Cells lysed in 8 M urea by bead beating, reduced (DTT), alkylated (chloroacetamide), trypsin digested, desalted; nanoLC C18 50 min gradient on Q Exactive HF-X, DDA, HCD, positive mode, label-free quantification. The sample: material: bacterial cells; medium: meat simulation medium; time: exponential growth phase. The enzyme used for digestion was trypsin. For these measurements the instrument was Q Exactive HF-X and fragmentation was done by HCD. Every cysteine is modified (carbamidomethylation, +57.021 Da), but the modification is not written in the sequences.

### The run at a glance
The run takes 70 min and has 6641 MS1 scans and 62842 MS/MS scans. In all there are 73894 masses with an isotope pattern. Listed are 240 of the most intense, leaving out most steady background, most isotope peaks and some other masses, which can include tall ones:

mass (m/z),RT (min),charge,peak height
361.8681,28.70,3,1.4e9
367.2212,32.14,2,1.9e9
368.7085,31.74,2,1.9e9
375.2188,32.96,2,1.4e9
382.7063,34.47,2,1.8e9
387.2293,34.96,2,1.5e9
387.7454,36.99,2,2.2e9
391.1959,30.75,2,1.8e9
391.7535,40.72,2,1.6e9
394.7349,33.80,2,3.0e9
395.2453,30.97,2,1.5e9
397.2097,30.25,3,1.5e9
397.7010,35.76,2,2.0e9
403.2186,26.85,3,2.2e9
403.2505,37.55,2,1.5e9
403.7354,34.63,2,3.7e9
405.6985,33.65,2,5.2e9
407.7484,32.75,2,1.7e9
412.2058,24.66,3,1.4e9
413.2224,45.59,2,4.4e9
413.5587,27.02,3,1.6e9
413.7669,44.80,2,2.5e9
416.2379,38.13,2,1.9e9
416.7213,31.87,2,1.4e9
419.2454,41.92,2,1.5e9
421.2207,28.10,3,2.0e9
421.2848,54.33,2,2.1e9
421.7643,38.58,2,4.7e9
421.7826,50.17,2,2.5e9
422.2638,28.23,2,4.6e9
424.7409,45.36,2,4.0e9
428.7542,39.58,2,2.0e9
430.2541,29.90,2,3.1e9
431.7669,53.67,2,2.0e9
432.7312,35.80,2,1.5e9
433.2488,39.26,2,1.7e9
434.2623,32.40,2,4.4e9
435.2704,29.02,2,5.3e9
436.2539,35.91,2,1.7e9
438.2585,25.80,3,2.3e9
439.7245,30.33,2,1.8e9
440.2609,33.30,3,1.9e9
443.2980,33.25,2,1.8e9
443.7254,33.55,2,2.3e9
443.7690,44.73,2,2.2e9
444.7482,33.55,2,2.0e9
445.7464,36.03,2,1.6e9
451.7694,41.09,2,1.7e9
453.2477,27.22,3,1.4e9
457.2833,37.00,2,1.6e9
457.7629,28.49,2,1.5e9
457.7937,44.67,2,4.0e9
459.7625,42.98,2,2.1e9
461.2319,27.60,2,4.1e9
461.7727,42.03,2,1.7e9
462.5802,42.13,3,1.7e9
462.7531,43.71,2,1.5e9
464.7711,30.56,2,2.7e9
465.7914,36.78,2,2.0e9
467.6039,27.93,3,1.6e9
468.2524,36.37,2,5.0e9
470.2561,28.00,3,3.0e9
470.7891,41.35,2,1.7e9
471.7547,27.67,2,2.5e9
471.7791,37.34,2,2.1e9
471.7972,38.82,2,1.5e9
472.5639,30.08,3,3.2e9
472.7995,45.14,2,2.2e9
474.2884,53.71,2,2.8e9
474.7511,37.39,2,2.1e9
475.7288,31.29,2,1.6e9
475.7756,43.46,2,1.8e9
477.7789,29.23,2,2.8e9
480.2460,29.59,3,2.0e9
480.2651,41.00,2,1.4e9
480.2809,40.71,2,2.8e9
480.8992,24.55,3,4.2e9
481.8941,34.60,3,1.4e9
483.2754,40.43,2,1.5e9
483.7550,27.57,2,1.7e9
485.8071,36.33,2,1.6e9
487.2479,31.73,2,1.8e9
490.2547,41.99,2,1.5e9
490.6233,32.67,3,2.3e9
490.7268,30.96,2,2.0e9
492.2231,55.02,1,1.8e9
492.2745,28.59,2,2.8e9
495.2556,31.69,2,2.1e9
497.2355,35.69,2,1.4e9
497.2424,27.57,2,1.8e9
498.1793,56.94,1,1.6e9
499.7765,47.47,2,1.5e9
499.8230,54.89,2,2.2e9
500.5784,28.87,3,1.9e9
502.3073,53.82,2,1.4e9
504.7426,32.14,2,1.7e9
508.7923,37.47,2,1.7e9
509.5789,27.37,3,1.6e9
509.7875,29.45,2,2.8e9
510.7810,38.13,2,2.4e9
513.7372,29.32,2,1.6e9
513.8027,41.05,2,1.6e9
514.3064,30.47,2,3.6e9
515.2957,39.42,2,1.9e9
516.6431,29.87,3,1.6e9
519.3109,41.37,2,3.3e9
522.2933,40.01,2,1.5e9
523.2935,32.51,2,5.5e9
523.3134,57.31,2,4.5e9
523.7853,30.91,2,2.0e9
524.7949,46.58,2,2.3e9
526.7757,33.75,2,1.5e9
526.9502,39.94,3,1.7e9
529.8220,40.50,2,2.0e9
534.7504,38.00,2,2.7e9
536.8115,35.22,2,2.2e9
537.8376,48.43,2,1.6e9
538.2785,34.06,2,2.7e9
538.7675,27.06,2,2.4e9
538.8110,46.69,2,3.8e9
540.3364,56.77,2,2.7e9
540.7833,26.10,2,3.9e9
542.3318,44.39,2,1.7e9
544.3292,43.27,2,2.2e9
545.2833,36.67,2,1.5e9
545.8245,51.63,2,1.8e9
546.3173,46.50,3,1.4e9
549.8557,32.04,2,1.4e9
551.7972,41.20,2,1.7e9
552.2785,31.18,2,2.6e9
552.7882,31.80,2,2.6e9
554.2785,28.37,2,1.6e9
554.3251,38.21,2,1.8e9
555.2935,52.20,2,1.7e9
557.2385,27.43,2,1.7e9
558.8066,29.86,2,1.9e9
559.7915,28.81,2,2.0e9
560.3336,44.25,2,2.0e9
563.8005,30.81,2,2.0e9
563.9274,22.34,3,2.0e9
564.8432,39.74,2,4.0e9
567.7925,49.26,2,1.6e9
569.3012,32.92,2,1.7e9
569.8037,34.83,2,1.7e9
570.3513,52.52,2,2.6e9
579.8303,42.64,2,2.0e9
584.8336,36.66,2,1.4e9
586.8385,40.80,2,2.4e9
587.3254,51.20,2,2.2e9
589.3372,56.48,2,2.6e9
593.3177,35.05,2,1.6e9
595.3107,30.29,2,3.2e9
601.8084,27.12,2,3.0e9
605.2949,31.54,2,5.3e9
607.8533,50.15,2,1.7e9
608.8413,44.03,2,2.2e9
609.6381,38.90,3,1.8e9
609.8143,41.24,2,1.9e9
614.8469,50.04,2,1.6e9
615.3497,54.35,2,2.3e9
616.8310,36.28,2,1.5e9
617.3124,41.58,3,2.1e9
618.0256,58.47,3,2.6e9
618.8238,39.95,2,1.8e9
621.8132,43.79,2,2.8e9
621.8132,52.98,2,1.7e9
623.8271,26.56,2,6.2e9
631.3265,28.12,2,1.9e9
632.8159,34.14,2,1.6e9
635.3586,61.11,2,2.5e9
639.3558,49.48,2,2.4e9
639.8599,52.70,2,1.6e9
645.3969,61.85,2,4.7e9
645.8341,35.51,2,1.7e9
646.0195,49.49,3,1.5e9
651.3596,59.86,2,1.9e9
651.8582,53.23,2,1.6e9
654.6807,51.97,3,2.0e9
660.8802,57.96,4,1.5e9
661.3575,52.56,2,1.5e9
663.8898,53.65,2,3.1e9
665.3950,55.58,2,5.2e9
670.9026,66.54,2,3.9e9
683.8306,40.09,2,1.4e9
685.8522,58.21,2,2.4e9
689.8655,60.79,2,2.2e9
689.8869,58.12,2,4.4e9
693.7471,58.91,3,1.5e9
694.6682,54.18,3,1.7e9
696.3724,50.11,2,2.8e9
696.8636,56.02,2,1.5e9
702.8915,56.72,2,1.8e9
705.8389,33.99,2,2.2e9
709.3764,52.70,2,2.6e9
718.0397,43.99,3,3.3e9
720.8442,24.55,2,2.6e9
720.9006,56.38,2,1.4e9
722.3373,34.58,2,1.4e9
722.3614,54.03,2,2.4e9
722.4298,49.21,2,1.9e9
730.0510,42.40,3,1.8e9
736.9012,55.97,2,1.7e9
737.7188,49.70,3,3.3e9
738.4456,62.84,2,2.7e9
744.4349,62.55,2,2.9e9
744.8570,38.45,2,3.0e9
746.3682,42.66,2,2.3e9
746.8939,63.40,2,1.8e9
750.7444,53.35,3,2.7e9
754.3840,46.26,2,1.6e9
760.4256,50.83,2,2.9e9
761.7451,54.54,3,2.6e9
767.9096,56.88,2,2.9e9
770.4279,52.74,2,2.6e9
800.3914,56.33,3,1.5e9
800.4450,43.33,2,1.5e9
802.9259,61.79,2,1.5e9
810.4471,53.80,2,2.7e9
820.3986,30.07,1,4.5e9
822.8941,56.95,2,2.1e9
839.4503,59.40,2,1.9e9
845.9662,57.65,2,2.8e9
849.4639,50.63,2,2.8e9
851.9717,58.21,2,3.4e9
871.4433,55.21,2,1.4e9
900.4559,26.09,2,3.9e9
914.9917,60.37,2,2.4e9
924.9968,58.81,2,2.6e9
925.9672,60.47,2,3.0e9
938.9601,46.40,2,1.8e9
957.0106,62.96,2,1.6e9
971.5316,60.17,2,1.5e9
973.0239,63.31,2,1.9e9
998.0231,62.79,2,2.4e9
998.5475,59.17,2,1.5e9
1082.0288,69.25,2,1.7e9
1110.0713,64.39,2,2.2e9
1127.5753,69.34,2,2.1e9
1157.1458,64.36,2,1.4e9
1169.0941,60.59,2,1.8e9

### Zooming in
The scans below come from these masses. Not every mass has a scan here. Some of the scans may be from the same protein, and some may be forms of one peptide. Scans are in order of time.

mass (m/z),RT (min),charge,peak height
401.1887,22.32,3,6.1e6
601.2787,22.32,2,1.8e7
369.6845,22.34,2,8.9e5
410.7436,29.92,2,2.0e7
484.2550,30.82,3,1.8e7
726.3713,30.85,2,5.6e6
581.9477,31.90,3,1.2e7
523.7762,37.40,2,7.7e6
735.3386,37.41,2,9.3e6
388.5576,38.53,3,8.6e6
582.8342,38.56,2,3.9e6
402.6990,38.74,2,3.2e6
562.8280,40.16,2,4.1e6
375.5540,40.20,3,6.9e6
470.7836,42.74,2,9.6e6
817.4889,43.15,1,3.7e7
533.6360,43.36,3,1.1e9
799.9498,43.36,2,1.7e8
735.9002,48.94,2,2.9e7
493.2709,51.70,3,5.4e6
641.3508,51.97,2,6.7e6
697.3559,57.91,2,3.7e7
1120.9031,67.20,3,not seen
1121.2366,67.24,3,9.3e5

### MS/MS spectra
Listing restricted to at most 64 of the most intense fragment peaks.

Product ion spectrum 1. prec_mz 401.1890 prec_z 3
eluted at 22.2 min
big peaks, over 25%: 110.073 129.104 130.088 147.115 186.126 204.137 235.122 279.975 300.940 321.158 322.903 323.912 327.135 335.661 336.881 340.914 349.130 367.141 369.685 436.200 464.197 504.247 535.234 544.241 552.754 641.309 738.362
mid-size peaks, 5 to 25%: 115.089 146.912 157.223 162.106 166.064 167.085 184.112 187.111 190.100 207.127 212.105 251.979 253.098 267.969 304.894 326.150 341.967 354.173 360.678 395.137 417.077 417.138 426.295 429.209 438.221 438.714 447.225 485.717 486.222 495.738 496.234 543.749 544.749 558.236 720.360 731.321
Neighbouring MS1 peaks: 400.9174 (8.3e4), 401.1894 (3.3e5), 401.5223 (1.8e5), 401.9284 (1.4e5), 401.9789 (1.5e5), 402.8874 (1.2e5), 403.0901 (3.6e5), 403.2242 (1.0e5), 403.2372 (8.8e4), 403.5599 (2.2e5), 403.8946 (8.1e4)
Labelled peaks:
147.115 y1+ +K
204.137 y2+ +G
447.225 y5+ +GGE
504.247 y6+ +G
641.309 y7+ +H
321.158 y7++
738.362 y8+ +P
369.685 y8++
438.221 y9++ +H
552.754 y11++ +ND
212.105 b2+ +PN
327.135 b3+ +D
464.197 b4+ +H
129.104 y1-H2O+
130.088 y1-NH3+
186.126 y2-H2O+
187.111 y2-NH3+
720.360 y8-H2O+
360.678 y8-H2O++
543.749 y11-H2O++
544.241 y11-NH3++
184.112 a2+
436.200 a4+
207.127 int HP-CO
235.122 int HP
253.098 int DH
367.141 int NDH
535.234 int PHGGGE
110.073 imm. H
Assignment: PNDHPHGGGEGK
Match probability: 99%
Close rivals: none close
Source protein: Large ribosomal subunit protein uL2 (rplB, A0AAW9JSH4)

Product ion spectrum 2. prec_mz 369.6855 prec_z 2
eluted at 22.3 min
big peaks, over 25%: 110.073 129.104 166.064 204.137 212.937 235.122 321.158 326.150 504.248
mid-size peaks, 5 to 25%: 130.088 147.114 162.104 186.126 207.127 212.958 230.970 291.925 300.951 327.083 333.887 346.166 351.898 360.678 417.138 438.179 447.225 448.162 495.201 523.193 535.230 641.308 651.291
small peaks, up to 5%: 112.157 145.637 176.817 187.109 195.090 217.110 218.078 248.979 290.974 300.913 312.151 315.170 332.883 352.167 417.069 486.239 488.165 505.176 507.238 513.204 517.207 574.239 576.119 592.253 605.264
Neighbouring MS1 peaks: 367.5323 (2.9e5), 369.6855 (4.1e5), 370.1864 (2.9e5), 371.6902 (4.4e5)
Relative to scan 1, the neutral mass is about 463.19 Da lighter. The two peak together, so the shorter may have broken off the longer in the ion source. Shared peaks include that scan's y1+, y2+, y5+, y6+, y7+ and y7++.
Labelled peaks:
147.114 y1+ +K
204.137 y2+ +G
447.225 y5+ +GGE
504.248 y6+ +G
641.308 y7+ +H
321.158 y7++
235.122 b2+ +PH
535.230 b6+
592.253 b7+ +G
129.104 y1-H2O+
130.088 y1-NH3+
186.126 y2-H2O+
187.109 y2-NH3+
315.170 y3-H2O+
486.239 y6-H2O+
312.151 y7-H2O++
217.110 b2-H2O+
574.239 b7-H2O+
207.127 a2+
507.238 a6+
360.678 prec-H2O++
195.090 int HG
110.073 imm. H
Assignment: PHGGGEGK
Match probability: 98%
Close rivals: none close
Source protein: Large ribosomal subunit protein uL2 (rplB, A0AAW9JSH4)

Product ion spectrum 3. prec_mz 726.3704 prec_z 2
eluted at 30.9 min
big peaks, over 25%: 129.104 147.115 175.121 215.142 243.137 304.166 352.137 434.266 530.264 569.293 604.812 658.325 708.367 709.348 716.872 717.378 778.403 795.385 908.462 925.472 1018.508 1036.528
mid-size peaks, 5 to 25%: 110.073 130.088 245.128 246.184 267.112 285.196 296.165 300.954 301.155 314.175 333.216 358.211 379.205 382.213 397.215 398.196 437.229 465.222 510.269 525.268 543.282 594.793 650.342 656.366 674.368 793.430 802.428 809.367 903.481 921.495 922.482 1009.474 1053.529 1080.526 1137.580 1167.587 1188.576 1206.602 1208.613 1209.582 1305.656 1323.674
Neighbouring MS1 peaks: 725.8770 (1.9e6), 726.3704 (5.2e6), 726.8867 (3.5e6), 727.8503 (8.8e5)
Labelled peaks:
175.121 y1+ +R
304.166 y2+ +E
530.264 y4+ +PE
658.325 y5+ +Q
795.385 y6+ +H
398.196 y6++
908.462 y7+ +I
1036.528 y8+ +Q
1137.580 y9+ +T
569.293 y9++
1208.613 y10+ +A
604.812 y10++
243.137 b2+ +EI
314.175 b3+ +A
543.282 b5+ +TQ
656.366 b6+ +I
793.430 b7+ +H
397.215 b7++
921.495 b8+ +Q
296.165 b3-H2O+
525.268 b5-H2O+
903.481 b8-H2O+
215.142 a2+
716.872 prec-H2O++
301.155 int ATQ
110.073 imm. H
717.378 prec-H2O++ isotope
Assignment: EIATQIHQPEER at M+1
Match probability: 90%
Close rivals: none close
Source protein: Mannosylglycerate hydrolase (mngB, A0AAW9K795)

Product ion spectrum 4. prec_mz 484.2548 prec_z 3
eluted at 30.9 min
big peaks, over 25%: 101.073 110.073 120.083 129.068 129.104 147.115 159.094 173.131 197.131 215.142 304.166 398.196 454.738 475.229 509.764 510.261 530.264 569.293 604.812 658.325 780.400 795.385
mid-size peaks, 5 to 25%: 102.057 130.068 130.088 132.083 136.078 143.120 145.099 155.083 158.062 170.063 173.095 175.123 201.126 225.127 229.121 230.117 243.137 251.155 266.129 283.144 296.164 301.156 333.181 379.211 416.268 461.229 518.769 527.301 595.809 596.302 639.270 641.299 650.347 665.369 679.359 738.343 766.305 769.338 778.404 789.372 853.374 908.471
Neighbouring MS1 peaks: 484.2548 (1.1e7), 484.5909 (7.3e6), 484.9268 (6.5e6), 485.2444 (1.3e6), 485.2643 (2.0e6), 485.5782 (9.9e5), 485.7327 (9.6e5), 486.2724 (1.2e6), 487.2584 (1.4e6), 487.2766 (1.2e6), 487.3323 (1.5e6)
Labelled peaks:
175.123 y1+ +R
304.166 y2+ +E
530.264 y4+ +PE
658.325 y5+ +Q
795.385 y6+ +H
398.196 y6++
908.471 y7+ +I
454.738 y7++
518.769 y8++ +Q
569.293 y9++ +T
604.812 y10++ +A
243.137 b2+ +EI
641.299 y5-NH3+
509.764 y8-H2O++
510.261 y8-NH3++
595.809 y10-H2O++
596.302 y10-NH3++
225.127 b2-H2O+
296.164 b3-H2O+
102.057 a1+
215.142 a2+
145.099 int AT-CO
155.083 int AT-H2O
173.095 int AT
230.117 int TQ
251.155 int IH
266.129 int HQ
283.144 int ATQ-H2O
301.156 int ATQ
379.211 int QIH
101.073 imm. Q
110.073 imm. H
Assignment: EIATQIHQPEER
Match probability: 99%
Close rivals: none close
Source protein: Mannosylglycerate hydrolase (mngB, A0AAW9K795)

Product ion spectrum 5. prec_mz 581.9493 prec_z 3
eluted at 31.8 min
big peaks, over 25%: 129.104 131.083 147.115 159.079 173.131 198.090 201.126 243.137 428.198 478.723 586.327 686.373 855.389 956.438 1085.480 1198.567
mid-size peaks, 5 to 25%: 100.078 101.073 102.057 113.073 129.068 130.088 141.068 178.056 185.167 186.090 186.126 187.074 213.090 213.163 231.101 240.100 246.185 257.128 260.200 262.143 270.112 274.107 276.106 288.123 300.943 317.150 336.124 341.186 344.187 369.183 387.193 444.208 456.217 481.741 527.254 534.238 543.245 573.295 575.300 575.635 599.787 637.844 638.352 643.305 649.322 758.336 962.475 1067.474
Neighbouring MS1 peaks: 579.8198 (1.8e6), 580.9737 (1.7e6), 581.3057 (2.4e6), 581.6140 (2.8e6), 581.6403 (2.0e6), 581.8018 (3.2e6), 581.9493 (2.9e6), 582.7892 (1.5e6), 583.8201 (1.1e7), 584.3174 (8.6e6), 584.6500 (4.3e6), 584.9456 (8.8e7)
Labelled peaks:
147.115 y1+ +K
444.208 y3+ +CH
643.305 y5+ +AQ
758.336 y6+ +D
855.389 y7+ +P
428.198 y7++
956.438 y8+ +T
478.723 y8++
1085.480 y9+ +E
543.245 y9++
1198.567 y10+ +I
599.787 y10++
649.322 y11++ +V
159.079 b2+ +AS
129.104 y1-H2O+
130.088 y1-NH3+
1067.474 y9-H2O+
534.238 y9-H2O++
141.068 b2-H2O+
198.090 b3-H2O+
527.254 b6-H2O+
131.083 a2+
173.131 int TV-CO
185.167 int VI-CO
187.074 int GE
201.126 int TV
213.090 int PD
213.163 int VI
231.101 int ET
243.137 int IE
270.112 int GET-H2O
274.107 int SGE
288.123 int GET
344.187 int IET
387.193 int GETV
101.073 imm. Q
102.057 imm. E
Assignment: ASGETVIETPDAQCHK at M+1
Match probability: 99%
Close rivals: none close
Source protein: Mannosylglycerate hydrolase (mngB, A0AAW9K795)

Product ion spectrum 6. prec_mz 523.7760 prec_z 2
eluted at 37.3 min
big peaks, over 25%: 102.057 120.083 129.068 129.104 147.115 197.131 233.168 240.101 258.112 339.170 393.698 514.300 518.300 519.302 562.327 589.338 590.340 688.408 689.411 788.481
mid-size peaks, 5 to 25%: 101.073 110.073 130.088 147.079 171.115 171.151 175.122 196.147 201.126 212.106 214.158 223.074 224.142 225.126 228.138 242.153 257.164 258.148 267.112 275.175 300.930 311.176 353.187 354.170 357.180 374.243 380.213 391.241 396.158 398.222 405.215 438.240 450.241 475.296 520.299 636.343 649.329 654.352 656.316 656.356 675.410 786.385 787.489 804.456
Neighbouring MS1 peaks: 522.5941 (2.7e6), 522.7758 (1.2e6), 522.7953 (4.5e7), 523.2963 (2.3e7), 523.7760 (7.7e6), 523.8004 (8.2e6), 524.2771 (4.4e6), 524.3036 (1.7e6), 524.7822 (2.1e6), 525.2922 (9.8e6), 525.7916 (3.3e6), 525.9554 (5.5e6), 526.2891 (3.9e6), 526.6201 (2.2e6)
Labelled peaks:
147.115 y1+ +K
391.241 y3+ +PF
649.329 y5+ +EE
786.385 y6+ +H
393.698 y6++
450.241 y7++ +L
398.222 b3+ +FLH
656.316 b5+ +EE
129.104 y1-H2O+
130.088 y1-NH3+
380.213 b3-H2O+
233.168 a2+
102.057 imm. E
110.073 imm. H
120.083 imm. F
Assignment: FLHEEPFK
Match probability: 98%
Close rivals: none close
Source protein: Mannosylglycerate hydrolase (mngB, A0AAW9K795)
Likely co-fragmented peptide: EQVVALTER, charge 2, m/z 522.79; its peaks: y1+ 175.122, b2+ 258.112, b3+ 357.180, y3+ 405.215, y4+ 518.300, y5+ 589.338, y6+ 688.408

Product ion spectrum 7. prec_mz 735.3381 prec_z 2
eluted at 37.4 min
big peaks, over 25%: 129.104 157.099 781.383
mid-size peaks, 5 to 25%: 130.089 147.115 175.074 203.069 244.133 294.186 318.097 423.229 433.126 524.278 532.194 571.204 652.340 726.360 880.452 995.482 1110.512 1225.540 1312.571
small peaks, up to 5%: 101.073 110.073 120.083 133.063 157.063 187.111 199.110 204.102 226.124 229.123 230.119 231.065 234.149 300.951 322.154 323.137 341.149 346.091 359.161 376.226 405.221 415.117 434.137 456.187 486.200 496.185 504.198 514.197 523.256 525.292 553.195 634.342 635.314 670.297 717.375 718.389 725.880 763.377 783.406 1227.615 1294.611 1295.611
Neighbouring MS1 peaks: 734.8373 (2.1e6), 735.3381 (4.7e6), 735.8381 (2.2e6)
Labelled peaks:
147.115 y1+ +K
294.186 y2+ +F
423.229 y3+ +E
524.278 y4+ +T
652.340 y5+ +Q
781.383 y6+ +E
880.452 y7+ +V
995.482 y8+ +D
1110.512 y9+ +D
1225.540 y10+ +D
1312.571 y11+ +S
157.099 b2+ +GV
244.133 b3+ +S
359.161 b4+ +D
130.089 y1-NH3+
405.221 y3-H2O+
635.314 y5-NH3+
763.377 y6-H2O+
226.124 b3-H2O+
341.149 b4-H2O+
571.204 b6-H2O+
129.104 a2+
175.074 int SD-CO
187.111 int VS
203.069 int SD
229.123 int VE
230.119 int QT
231.065 int DD
318.097 int SDD
346.091 int DDD
433.126 int SDDD
101.073 imm. Q
120.083 imm. F
Assignment: GVSDDDVEQTEFK at M+1
Match probability: 99%
Close rivals: none close
Source protein: Mannosylglycerate hydrolase (mngB, A0AAW9K795)

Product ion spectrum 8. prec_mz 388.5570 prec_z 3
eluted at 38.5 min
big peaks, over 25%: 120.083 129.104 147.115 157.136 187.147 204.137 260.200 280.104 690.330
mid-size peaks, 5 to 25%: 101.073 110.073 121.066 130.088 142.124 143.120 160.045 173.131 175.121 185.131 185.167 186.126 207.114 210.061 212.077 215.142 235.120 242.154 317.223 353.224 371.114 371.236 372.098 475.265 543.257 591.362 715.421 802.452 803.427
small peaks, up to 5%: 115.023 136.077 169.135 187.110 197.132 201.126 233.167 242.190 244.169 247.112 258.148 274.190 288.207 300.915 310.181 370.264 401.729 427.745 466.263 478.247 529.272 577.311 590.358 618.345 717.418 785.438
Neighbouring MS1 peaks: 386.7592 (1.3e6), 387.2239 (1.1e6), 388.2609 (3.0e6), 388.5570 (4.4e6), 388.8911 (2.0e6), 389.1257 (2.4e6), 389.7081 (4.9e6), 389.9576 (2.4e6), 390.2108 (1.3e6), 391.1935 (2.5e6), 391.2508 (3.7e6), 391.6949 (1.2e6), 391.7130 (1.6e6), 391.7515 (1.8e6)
Labelled peaks:
147.115 y1+ +K
260.200 y2+ +L
715.421 y6+
802.452 y7+ +S
401.729 y7++
475.265 y8++ +F
215.142 b2+ +TI
129.104 y1-H2O+
130.088 y1-NH3+
242.190 y2-H2O+
466.263 y8-H2O++
197.132 b2-H2O+
187.147 a2+
478.247 int FSSR
120.083 imm. F
Assignment: TIFSSRPDLK
Match probability: 99%
Close rivals: none close
Source protein: Mannosylglycerate hydrolase (mngB, A0AAW9K795)

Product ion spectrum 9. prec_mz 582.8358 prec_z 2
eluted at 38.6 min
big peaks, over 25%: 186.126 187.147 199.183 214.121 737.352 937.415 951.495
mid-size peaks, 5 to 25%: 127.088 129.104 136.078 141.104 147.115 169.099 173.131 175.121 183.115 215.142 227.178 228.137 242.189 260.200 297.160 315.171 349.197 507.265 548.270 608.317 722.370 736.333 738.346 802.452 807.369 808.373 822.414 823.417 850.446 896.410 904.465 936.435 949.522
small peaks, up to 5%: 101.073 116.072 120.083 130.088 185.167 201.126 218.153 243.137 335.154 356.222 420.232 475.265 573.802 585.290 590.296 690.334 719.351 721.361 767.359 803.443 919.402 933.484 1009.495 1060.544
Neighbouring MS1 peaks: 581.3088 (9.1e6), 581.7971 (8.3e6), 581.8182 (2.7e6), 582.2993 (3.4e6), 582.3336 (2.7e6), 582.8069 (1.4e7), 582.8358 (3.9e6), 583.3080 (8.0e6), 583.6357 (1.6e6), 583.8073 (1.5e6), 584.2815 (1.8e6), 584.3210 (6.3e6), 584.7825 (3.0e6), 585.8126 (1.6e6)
Labelled peaks:
147.115 y1+ +K
260.200 y2+ +L
802.452 y7+
949.522 y8+ +F
475.265 y8++
215.142 b2+ +TI
904.465 b8+
129.104 y1-H2O+
130.088 y1-NH3+
242.189 y2-H2O+
187.147 a2+
120.083 imm. F
Assignment: TIFSSRPDLK at M+1
Match probability: 45%
Close rivals: other, probability 55%
Source protein: Mannosylglycerate hydrolase (mngB, A0AAW9K795), if the peptide is right

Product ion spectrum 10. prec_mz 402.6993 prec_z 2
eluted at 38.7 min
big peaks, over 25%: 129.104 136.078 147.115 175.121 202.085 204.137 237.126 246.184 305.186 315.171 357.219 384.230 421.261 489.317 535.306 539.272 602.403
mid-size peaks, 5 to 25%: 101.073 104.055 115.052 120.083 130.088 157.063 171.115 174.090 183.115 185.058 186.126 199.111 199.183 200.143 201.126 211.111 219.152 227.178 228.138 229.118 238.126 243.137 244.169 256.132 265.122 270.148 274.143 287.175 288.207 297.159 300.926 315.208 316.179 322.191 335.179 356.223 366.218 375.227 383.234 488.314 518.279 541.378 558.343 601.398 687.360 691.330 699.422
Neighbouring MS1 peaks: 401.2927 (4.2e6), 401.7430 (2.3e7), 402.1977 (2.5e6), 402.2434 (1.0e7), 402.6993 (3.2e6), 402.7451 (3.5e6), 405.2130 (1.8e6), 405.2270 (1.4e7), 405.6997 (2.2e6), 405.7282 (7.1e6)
Labelled peaks:
147.115 y1+ +K
204.137 y2+ +G
335.179 y3+ +M
539.272 y5+ +GF
265.122 b2+ +TY
129.104 y1-H2O+
130.088 y1-NH3+
186.126 y2-H2O+
237.126 a2+
104.055 imm. M
120.083 imm. F
136.078 imm. Y
Assignment: TYGFMGK at M+1
Match probability: 90%
Close rivals: none close
Source protein: Mannosylglycerate hydrolase (mngB, A0AAW9K795)

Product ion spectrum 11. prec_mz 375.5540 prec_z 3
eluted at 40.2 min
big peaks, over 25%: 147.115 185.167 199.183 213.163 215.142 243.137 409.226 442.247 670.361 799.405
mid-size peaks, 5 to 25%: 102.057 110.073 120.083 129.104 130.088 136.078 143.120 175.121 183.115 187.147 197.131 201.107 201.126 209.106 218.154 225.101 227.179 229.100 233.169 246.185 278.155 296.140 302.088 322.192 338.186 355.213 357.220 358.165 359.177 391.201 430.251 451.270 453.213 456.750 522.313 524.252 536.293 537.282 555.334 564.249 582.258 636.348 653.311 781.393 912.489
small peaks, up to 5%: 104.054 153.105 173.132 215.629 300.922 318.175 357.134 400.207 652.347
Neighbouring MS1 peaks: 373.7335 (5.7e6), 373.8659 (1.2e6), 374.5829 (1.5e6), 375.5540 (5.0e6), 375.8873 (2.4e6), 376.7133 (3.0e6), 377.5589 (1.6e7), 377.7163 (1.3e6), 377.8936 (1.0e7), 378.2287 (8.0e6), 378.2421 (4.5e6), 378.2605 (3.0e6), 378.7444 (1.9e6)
Labelled peaks:
147.115 y1+ +K
218.154 y2+ +A
355.213 y3+ +H
442.247 y4+ +S
555.334 y5+ +I
670.361 y6+ +D
799.405 y7+ +E
400.207 y7++
912.489 y8+ +L
456.750 y8++
213.163 b2+ +VL
129.104 y1-H2O+
130.088 y1-NH3+
201.126 y2-NH3+
338.186 y3-NH3+
652.347 y6-H2O+
781.393 y7-H2O+
391.201 y7-H2O++
185.167 a2+
199.183 int LL-CO
209.106 int HA
215.142 int LE-CO
225.101 int SH
227.179 int LL
243.137 int LE
296.140 int SHA
358.165 int LED
409.226 int ISHA
453.213 int DISH
102.057 imm. E
110.073 imm. H
Assignment: VLLEDISHAK
Match probability: 99%
Close rivals: none close
Source protein: Mannosylglycerate hydrolase (mngB, A0AAW9K795)

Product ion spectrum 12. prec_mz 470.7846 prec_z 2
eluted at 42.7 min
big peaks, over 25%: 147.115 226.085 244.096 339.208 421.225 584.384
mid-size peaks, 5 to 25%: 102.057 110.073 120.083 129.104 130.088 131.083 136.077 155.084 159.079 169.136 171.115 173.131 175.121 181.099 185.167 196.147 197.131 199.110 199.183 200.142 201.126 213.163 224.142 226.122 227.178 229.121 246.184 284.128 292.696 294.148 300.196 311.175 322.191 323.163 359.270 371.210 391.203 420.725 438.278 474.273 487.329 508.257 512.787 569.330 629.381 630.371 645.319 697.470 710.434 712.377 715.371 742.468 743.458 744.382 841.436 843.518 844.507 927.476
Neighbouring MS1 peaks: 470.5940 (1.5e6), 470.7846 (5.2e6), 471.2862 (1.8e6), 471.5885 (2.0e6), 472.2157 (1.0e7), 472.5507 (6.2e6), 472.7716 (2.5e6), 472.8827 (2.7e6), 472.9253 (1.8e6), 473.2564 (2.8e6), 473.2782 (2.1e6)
Labelled peaks:
147.115 y1+ +K
246.184 y2+ +V
359.270 y3+ +L
487.329 y4+ +Q
584.384 y5+ +P
292.696 y5++
697.470 y6+ +L
244.096 b2+ +EN
129.104 y1-H2O+
130.088 y1-NH3+
226.085 b2-H2O+
102.057 a1+
339.208 int LPQ
438.278 int PQLV
Assignment: ENLPQLVK
Match probability: 99%
Close rivals: none close
Source protein: Mannosylglycerate hydrolase (mngB, A0AAW9K795)

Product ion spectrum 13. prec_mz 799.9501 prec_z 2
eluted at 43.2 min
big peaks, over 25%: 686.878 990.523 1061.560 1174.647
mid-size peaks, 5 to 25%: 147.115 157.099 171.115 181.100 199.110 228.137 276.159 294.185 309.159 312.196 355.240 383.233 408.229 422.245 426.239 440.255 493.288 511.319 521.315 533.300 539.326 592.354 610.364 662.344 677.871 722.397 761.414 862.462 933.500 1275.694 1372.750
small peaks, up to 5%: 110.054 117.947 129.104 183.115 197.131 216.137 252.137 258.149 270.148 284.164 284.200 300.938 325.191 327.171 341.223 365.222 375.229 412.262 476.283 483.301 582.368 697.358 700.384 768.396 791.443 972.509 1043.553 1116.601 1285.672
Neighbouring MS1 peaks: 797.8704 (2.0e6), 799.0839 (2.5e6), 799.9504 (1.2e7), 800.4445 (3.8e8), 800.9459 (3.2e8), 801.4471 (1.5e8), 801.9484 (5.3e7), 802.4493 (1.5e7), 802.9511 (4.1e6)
Labelled peaks:
147.115 y1+ +K
1116.601 y10+
700.384 y13++ +PVS
483.301 b5+
1285.672 y12-NH3+
183.115 b2-NH3+
933.500 b9-H2O+
Assignment: KAPVSPWGQPALGYK
Match probability: 60%
Close rivals: other, probability 40%
Source protein: Large ribosomal subunit protein uL2 (rplB, A0AAW9JSH4), if the peptide is right

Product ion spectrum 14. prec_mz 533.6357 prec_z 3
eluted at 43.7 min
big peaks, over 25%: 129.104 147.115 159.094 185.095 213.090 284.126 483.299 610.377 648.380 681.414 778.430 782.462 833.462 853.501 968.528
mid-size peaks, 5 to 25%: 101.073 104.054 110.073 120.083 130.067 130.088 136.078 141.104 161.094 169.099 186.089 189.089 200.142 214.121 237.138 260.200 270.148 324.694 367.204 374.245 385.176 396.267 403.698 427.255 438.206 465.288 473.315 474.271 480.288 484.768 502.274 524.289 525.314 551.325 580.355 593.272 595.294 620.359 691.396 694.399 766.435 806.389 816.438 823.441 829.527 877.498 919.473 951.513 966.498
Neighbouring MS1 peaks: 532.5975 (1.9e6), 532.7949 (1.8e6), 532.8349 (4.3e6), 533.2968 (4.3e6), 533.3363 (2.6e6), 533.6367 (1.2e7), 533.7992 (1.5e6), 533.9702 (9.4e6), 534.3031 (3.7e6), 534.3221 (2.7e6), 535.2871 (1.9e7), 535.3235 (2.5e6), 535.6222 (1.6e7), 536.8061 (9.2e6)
Labelled peaks:
147.115 y1+ +K
367.204 y3+ +GY
480.288 y4+ +L
551.325 y5+ +A
648.380 y6+ +P
324.694 y6++
833.462 y8+ +GQ
200.142 b2+ +KA
396.267 b4+ +PV
483.299 b5+ +S
580.355 b6+ +P
766.435 b7+ +W
951.513 b9+ +GQ
129.104 y1-H2O+
130.088 y1-NH3+
816.438 y8-NH3+
465.288 b5-H2O+
502.274 int PALGY
101.073 imm. Q
136.078 imm. Y
159.094 imm. W
Assignment: KAPVSPWGQPALGYK
Match probability: 99%
Close rivals: none close
Source protein: Large ribosomal subunit protein uL2 (rplB, A0AAW9JSH4)

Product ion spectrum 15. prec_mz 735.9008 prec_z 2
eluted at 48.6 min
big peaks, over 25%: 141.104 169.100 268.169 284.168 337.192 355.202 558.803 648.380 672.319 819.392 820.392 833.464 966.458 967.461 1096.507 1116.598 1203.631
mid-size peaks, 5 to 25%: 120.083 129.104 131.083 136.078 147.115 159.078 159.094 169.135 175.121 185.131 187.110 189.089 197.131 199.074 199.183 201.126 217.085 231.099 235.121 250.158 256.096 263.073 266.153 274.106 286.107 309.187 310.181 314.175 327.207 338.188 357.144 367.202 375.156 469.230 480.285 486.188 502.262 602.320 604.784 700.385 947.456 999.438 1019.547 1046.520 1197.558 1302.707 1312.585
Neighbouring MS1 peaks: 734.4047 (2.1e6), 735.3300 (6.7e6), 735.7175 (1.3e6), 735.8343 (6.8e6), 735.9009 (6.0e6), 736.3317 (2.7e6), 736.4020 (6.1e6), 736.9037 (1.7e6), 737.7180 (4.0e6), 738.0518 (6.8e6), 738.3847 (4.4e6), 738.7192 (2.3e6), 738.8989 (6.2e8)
Against scan 14, the neutral mass is about 128.10 Da lighter. Shared peaks include that scan's y1+, y3+, y4+, y6+ and y8+. Shifted by that mass: that scan's b4+ to 268.169 (b3+ here), b5+ to 355.202 (b4+ here).
Labelled peaks:
147.115 y1+ +K
310.181 y2+ +Y
367.202 y3+ +G
480.285 y4+ +L
648.380 y6+ +PA
833.464 y8+ +GQ
1019.547 y9+ +W
1116.598 y10+ +P
558.803 y10++
1203.631 y11+ +S
602.320 y11++
1302.707 y12+ +V
700.385 y13++ +P
169.100 b2+ +AP
268.169 b3+ +V
355.202 b4+ +S
129.104 y1-H2O+
250.158 b3-H2O+
337.192 b4-H2O+
141.104 a2+
327.207 a4+
169.135 int PV-CO
185.131 int AL
187.110 int VS
197.131 int PV
136.078 imm. Y
159.094 imm. W
Assignment: APVSPWGQPALGYK
Match probability: 99%
Close rivals: none close
Source protein: Large ribosomal subunit protein uL2 (rplB, A0AAW9JSH4)
Likely co-fragmented peptide: ASDTEFFGNYYR, charge 2, m/z 735.33; its peaks: b2+ 159.078, y1+ 175.121, b3+ 274.106, y2+ 338.188, b4+ 375.156, y5+ 672.319, y6+ 819.392, y7+ 966.458

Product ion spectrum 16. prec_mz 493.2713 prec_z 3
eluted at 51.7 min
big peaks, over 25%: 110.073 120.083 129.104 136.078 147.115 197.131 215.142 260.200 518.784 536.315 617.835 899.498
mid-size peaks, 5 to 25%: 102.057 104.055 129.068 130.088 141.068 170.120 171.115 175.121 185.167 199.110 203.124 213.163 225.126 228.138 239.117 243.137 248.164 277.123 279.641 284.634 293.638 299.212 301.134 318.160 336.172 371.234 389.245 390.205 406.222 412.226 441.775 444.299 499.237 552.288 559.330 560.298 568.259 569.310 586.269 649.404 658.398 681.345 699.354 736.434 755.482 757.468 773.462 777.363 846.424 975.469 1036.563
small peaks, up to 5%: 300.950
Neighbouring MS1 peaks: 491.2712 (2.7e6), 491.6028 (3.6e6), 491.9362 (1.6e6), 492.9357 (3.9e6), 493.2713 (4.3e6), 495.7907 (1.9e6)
Labelled peaks:
147.115 y1+ +K
260.200 y2+ +I
389.245 y3+ +E
536.315 y4+ +F
649.404 y5+ +L
736.434 y6+ +S
899.498 y7+ +Y
1036.563 y8+ +H
518.784 y8++
569.310 y9++ +T
617.835 y10++ +P
412.226 y10+++
243.137 b2+ +EL
129.104 y1-H2O+
130.088 y1-NH3+
371.234 y3-H2O+
560.298 y9-H2O++
225.126 b2-H2O+
102.057 a1+
215.142 a2+
171.115 int PT-CO
199.110 int PT
239.117 int TH
277.123 int FE
301.134 int HY
318.160 int PTH-H2O
336.172 int PTH
390.205 int LFE
499.237 int PTHY
586.269 int PTHYS
699.354 int PTHYSL
110.073 imm. H
120.083 imm. F
136.078 imm. Y
Assignment: ELPTHYSLFEIK at M+1
Match probability: 99%
Close rivals: none close
Source protein: Mannosylglycerate hydrolase (mngB, A0AAW9K795)

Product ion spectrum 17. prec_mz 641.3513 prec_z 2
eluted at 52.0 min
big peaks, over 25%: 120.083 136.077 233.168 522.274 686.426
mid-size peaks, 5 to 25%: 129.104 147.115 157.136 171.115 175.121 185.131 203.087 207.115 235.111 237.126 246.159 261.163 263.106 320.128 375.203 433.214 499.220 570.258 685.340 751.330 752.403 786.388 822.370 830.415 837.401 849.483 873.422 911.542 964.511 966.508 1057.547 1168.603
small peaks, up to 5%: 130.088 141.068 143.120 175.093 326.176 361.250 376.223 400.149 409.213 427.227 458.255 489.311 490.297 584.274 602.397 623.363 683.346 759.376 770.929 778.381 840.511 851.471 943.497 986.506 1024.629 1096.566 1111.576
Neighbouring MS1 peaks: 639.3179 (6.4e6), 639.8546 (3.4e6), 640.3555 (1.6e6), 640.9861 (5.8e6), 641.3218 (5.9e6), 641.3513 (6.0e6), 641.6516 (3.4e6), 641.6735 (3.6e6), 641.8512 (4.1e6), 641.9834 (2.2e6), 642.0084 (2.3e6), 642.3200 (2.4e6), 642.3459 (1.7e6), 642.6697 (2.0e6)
Labelled peaks:
147.115 y1+ +K
361.250 y3+ +TI
490.297 y4+ +E
849.483 y7+ +YPV
964.511 y8+ +D
1111.576 y9+ +F
1168.603 y10+ +G
171.115 b2+ +LG
433.214 b4+ +FD
129.104 y1-H2O+
130.088 y1-NH3+
143.120 a2+
320.128 int GFD
326.176 int PVE
427.227 int PVET
120.083 imm. F
136.077 imm. Y
Assignment: LGFDYPVETIK
Match probability: 99%
Close rivals: none close
Source protein: Mannosylglycerate hydrolase (mngB, A0AAW9K795)
Likely co-fragmented peptide: FSM[Oxidation]TSAQEIATHILGTAK, charge 3, m/z 641.34; its peaks: b2+ 235.111, y4+ 376.223, y5+ 489.311, y6+ 602.397, y8+ 840.511, y9+ 911.542, y10+ 1024.629

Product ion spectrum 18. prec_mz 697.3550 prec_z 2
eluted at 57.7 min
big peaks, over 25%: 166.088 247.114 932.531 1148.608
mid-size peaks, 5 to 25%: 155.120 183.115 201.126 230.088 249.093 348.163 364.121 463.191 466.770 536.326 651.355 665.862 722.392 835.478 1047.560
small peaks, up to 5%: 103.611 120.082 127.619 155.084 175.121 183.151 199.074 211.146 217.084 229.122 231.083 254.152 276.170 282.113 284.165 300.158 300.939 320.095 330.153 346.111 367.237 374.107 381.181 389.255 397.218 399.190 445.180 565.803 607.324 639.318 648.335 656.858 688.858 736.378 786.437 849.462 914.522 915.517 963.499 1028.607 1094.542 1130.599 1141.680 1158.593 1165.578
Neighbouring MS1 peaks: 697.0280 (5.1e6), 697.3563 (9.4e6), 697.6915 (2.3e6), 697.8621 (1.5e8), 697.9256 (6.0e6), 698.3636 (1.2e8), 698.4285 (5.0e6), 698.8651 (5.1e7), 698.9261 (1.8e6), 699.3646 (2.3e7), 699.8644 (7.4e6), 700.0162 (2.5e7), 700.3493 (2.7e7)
Labelled peaks:
175.121 y1+ +R
736.378 y6+
849.462 y7+ +L
963.499 y8+ +N
1094.542 y9+ +M
1165.578 y10+ +A
229.122 b2+ +DI
300.158 b3+ +A
201.126 a2+
Assignment: DIAMNLAELTM[Oxidation]R
Match probability: 50%
Close rivals: other, probability 50%
Source protein: Mannosylglycerate hydrolase (mngB, A0AAW9K795), if the peptide is right
Likely co-fragmented peptide: VM[Oxidation]TDPIADFLTR, charge 2, m/z 697.86; its peaks: b2+ 247.114, y2+ 276.170, b3+ 348.163, y3+ 389.255, b4+ 463.191, y4+ 536.326, y5+ 651.355, y6+ 722.392, y7+ 835.478, y8+ 932.531, y9+ 1047.560, y10+ 1148.608

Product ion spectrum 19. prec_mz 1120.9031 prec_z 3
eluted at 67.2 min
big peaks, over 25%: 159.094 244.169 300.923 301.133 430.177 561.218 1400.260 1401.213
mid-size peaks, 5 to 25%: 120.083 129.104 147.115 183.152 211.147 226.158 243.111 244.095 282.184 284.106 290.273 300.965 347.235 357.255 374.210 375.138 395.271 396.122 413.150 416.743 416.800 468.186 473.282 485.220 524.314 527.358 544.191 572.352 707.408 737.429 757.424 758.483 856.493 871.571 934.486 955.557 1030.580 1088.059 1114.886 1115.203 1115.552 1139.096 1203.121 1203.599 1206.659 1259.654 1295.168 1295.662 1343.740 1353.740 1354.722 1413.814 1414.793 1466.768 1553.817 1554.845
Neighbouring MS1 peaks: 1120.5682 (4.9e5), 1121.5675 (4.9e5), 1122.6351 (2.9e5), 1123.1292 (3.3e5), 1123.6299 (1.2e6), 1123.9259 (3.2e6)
Labelled peaks:
147.115 y1+ +K
244.169 y2+ +P
357.255 y3+ +I
527.358 y5+ +AV
1206.659 y11+
1353.740 y12+ +F
1088.059 y19++
1203.121 y21++ +ET
1259.654 y22++ +I
1295.168 y23++ +A
1400.260 y25++ +PI
301.133 b2+ +WN
430.177 b3+ +E
561.218 b4+ +M
129.104 y1-H2O+
226.158 y2-H2O+
473.282 y9-H2O++
284.106 b2-NH3+
413.150 b3-NH3+
544.191 b4-NH3+
1114.886 prec-NH3+++
183.152 int PI-CO
211.147 int PI
244.095 int NE
282.184 int PIA
375.138 int NEM
395.271 int PIAI
524.314 int PIAIE
120.083 imm. F
159.094 imm. W
1295.662 y23++ isotope
Assignment: WNEMPIAIETCQSFVSLFNEEHGLAVIPK at M+1
Match probability: 90%
Close rivals: none close
Source protein: Mannosylglycerate hydrolase (mngB, A0AAW9K795)

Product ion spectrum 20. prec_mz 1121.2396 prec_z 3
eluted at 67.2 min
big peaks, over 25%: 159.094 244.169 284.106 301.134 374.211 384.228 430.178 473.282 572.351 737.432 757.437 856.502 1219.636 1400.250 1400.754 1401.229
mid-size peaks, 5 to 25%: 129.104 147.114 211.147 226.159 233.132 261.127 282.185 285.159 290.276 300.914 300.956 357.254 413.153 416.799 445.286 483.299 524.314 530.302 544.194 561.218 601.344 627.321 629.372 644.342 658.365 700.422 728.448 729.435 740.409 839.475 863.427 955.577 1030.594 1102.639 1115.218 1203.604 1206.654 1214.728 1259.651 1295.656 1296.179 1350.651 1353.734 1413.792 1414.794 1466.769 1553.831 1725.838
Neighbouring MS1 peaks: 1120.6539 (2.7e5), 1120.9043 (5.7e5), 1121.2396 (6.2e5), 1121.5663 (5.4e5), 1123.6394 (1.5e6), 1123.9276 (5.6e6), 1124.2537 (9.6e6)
Labelled peaks:
147.114 y1+ +K
244.169 y2+ +P
357.254 y3+ +I
1206.654 y11+
1353.734 y12+ +F
1259.651 y22++
1400.250 y25++ +PIA
301.134 b2+ +WN
430.178 b3+ +E
561.218 b4+ +M
129.104 y1-H2O+
226.159 y2-H2O+
473.282 y9-H2O++
284.106 b2-NH3+
413.153 b3-NH3+
544.194 b4-NH3+
282.185 int PIA
524.314 int PIAIE
159.094 imm. W
1400.754 y25++ isotope
Assignment: WNEMPIAIETCQSFVSLFNEEHGLAVIPK at M+2
Match probability: 75%
Close rivals: WNEMPIAIETCQ[Deamidated]SFVSLFNEEHGLAVIPK at M+1, probability 10%
Source protein: Mannosylglycerate hydrolase (mngB, A0AAW9K795)

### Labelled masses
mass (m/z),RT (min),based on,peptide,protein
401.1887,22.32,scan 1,PNDHPHGGGEGK,rplB
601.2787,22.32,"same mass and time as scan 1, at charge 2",PNDHPHGGGEGK,rplB
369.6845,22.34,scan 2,PHGGGEGK,rplB
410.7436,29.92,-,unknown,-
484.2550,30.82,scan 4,EIATQIHQPEER,mngB
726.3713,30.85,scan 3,EIATQIHQPEER at M+1,mngB
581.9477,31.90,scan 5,ASGETVIETPDAQCHK at M+1,mngB
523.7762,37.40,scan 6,FLHEEPFK,mngB
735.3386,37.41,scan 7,GVSDDDVEQTEFK at M+1,mngB
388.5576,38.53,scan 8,TIFSSRPDLK,mngB
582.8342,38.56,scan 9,TIFSSRPDLK at M+1 (only a guess),"mngB, if the peptide is right"
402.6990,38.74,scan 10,TYGFMGK at M+1,mngB
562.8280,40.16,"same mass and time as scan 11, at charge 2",VLLEDISHAK,mngB
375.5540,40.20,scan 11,VLLEDISHAK,mngB
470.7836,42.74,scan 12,ENLPQLVK,mngB
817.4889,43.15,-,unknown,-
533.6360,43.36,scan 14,KAPVSPWGQPALGYK,rplB
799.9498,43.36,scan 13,KAPVSPWGQPALGYK (uncertain),"rplB, if the peptide is right"
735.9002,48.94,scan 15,APVSPWGQPALGYK,rplB
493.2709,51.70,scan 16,ELPTHYSLFEIK at M+1,mngB
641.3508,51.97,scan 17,LGFDYPVETIK,mngB
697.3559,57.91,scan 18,DIAMNLAELTM[Oxidation]R (only a guess),"mngB, if the peptide is right"
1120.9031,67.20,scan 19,WNEMPIAIETCQSFVSLFNEEHGLAVIPK at M+1,mngB
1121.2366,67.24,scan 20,WNEMPIAIETCQSFVSLFNEEHGLAVIPK at M+2 (uncertain),mngB

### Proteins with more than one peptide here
- Scans 1, 2, 14 and 15: 4 peptides of Large ribosomal subunit protein uL2 (rplB, A0AAW9JSH4). These scans cover residues 227-238 and 244-258 of its 277 residues. Scan 13 may belong here too.
- Scans 3, 4, 5, 6, 7, 8, 10, 11, 12, 16, 17, 19 and 20: 11 peptides of Mannosylglycerate hydrolase (mngB, A0AAW9K795). These scans cover residues 149-161, 195-202, 226-233, 282-291, 315-325, 373-384, 666-694, 716-722, 732-747, 801-812 and 875-884 of its 891 residues. Scans 9 and 18 may belong here too.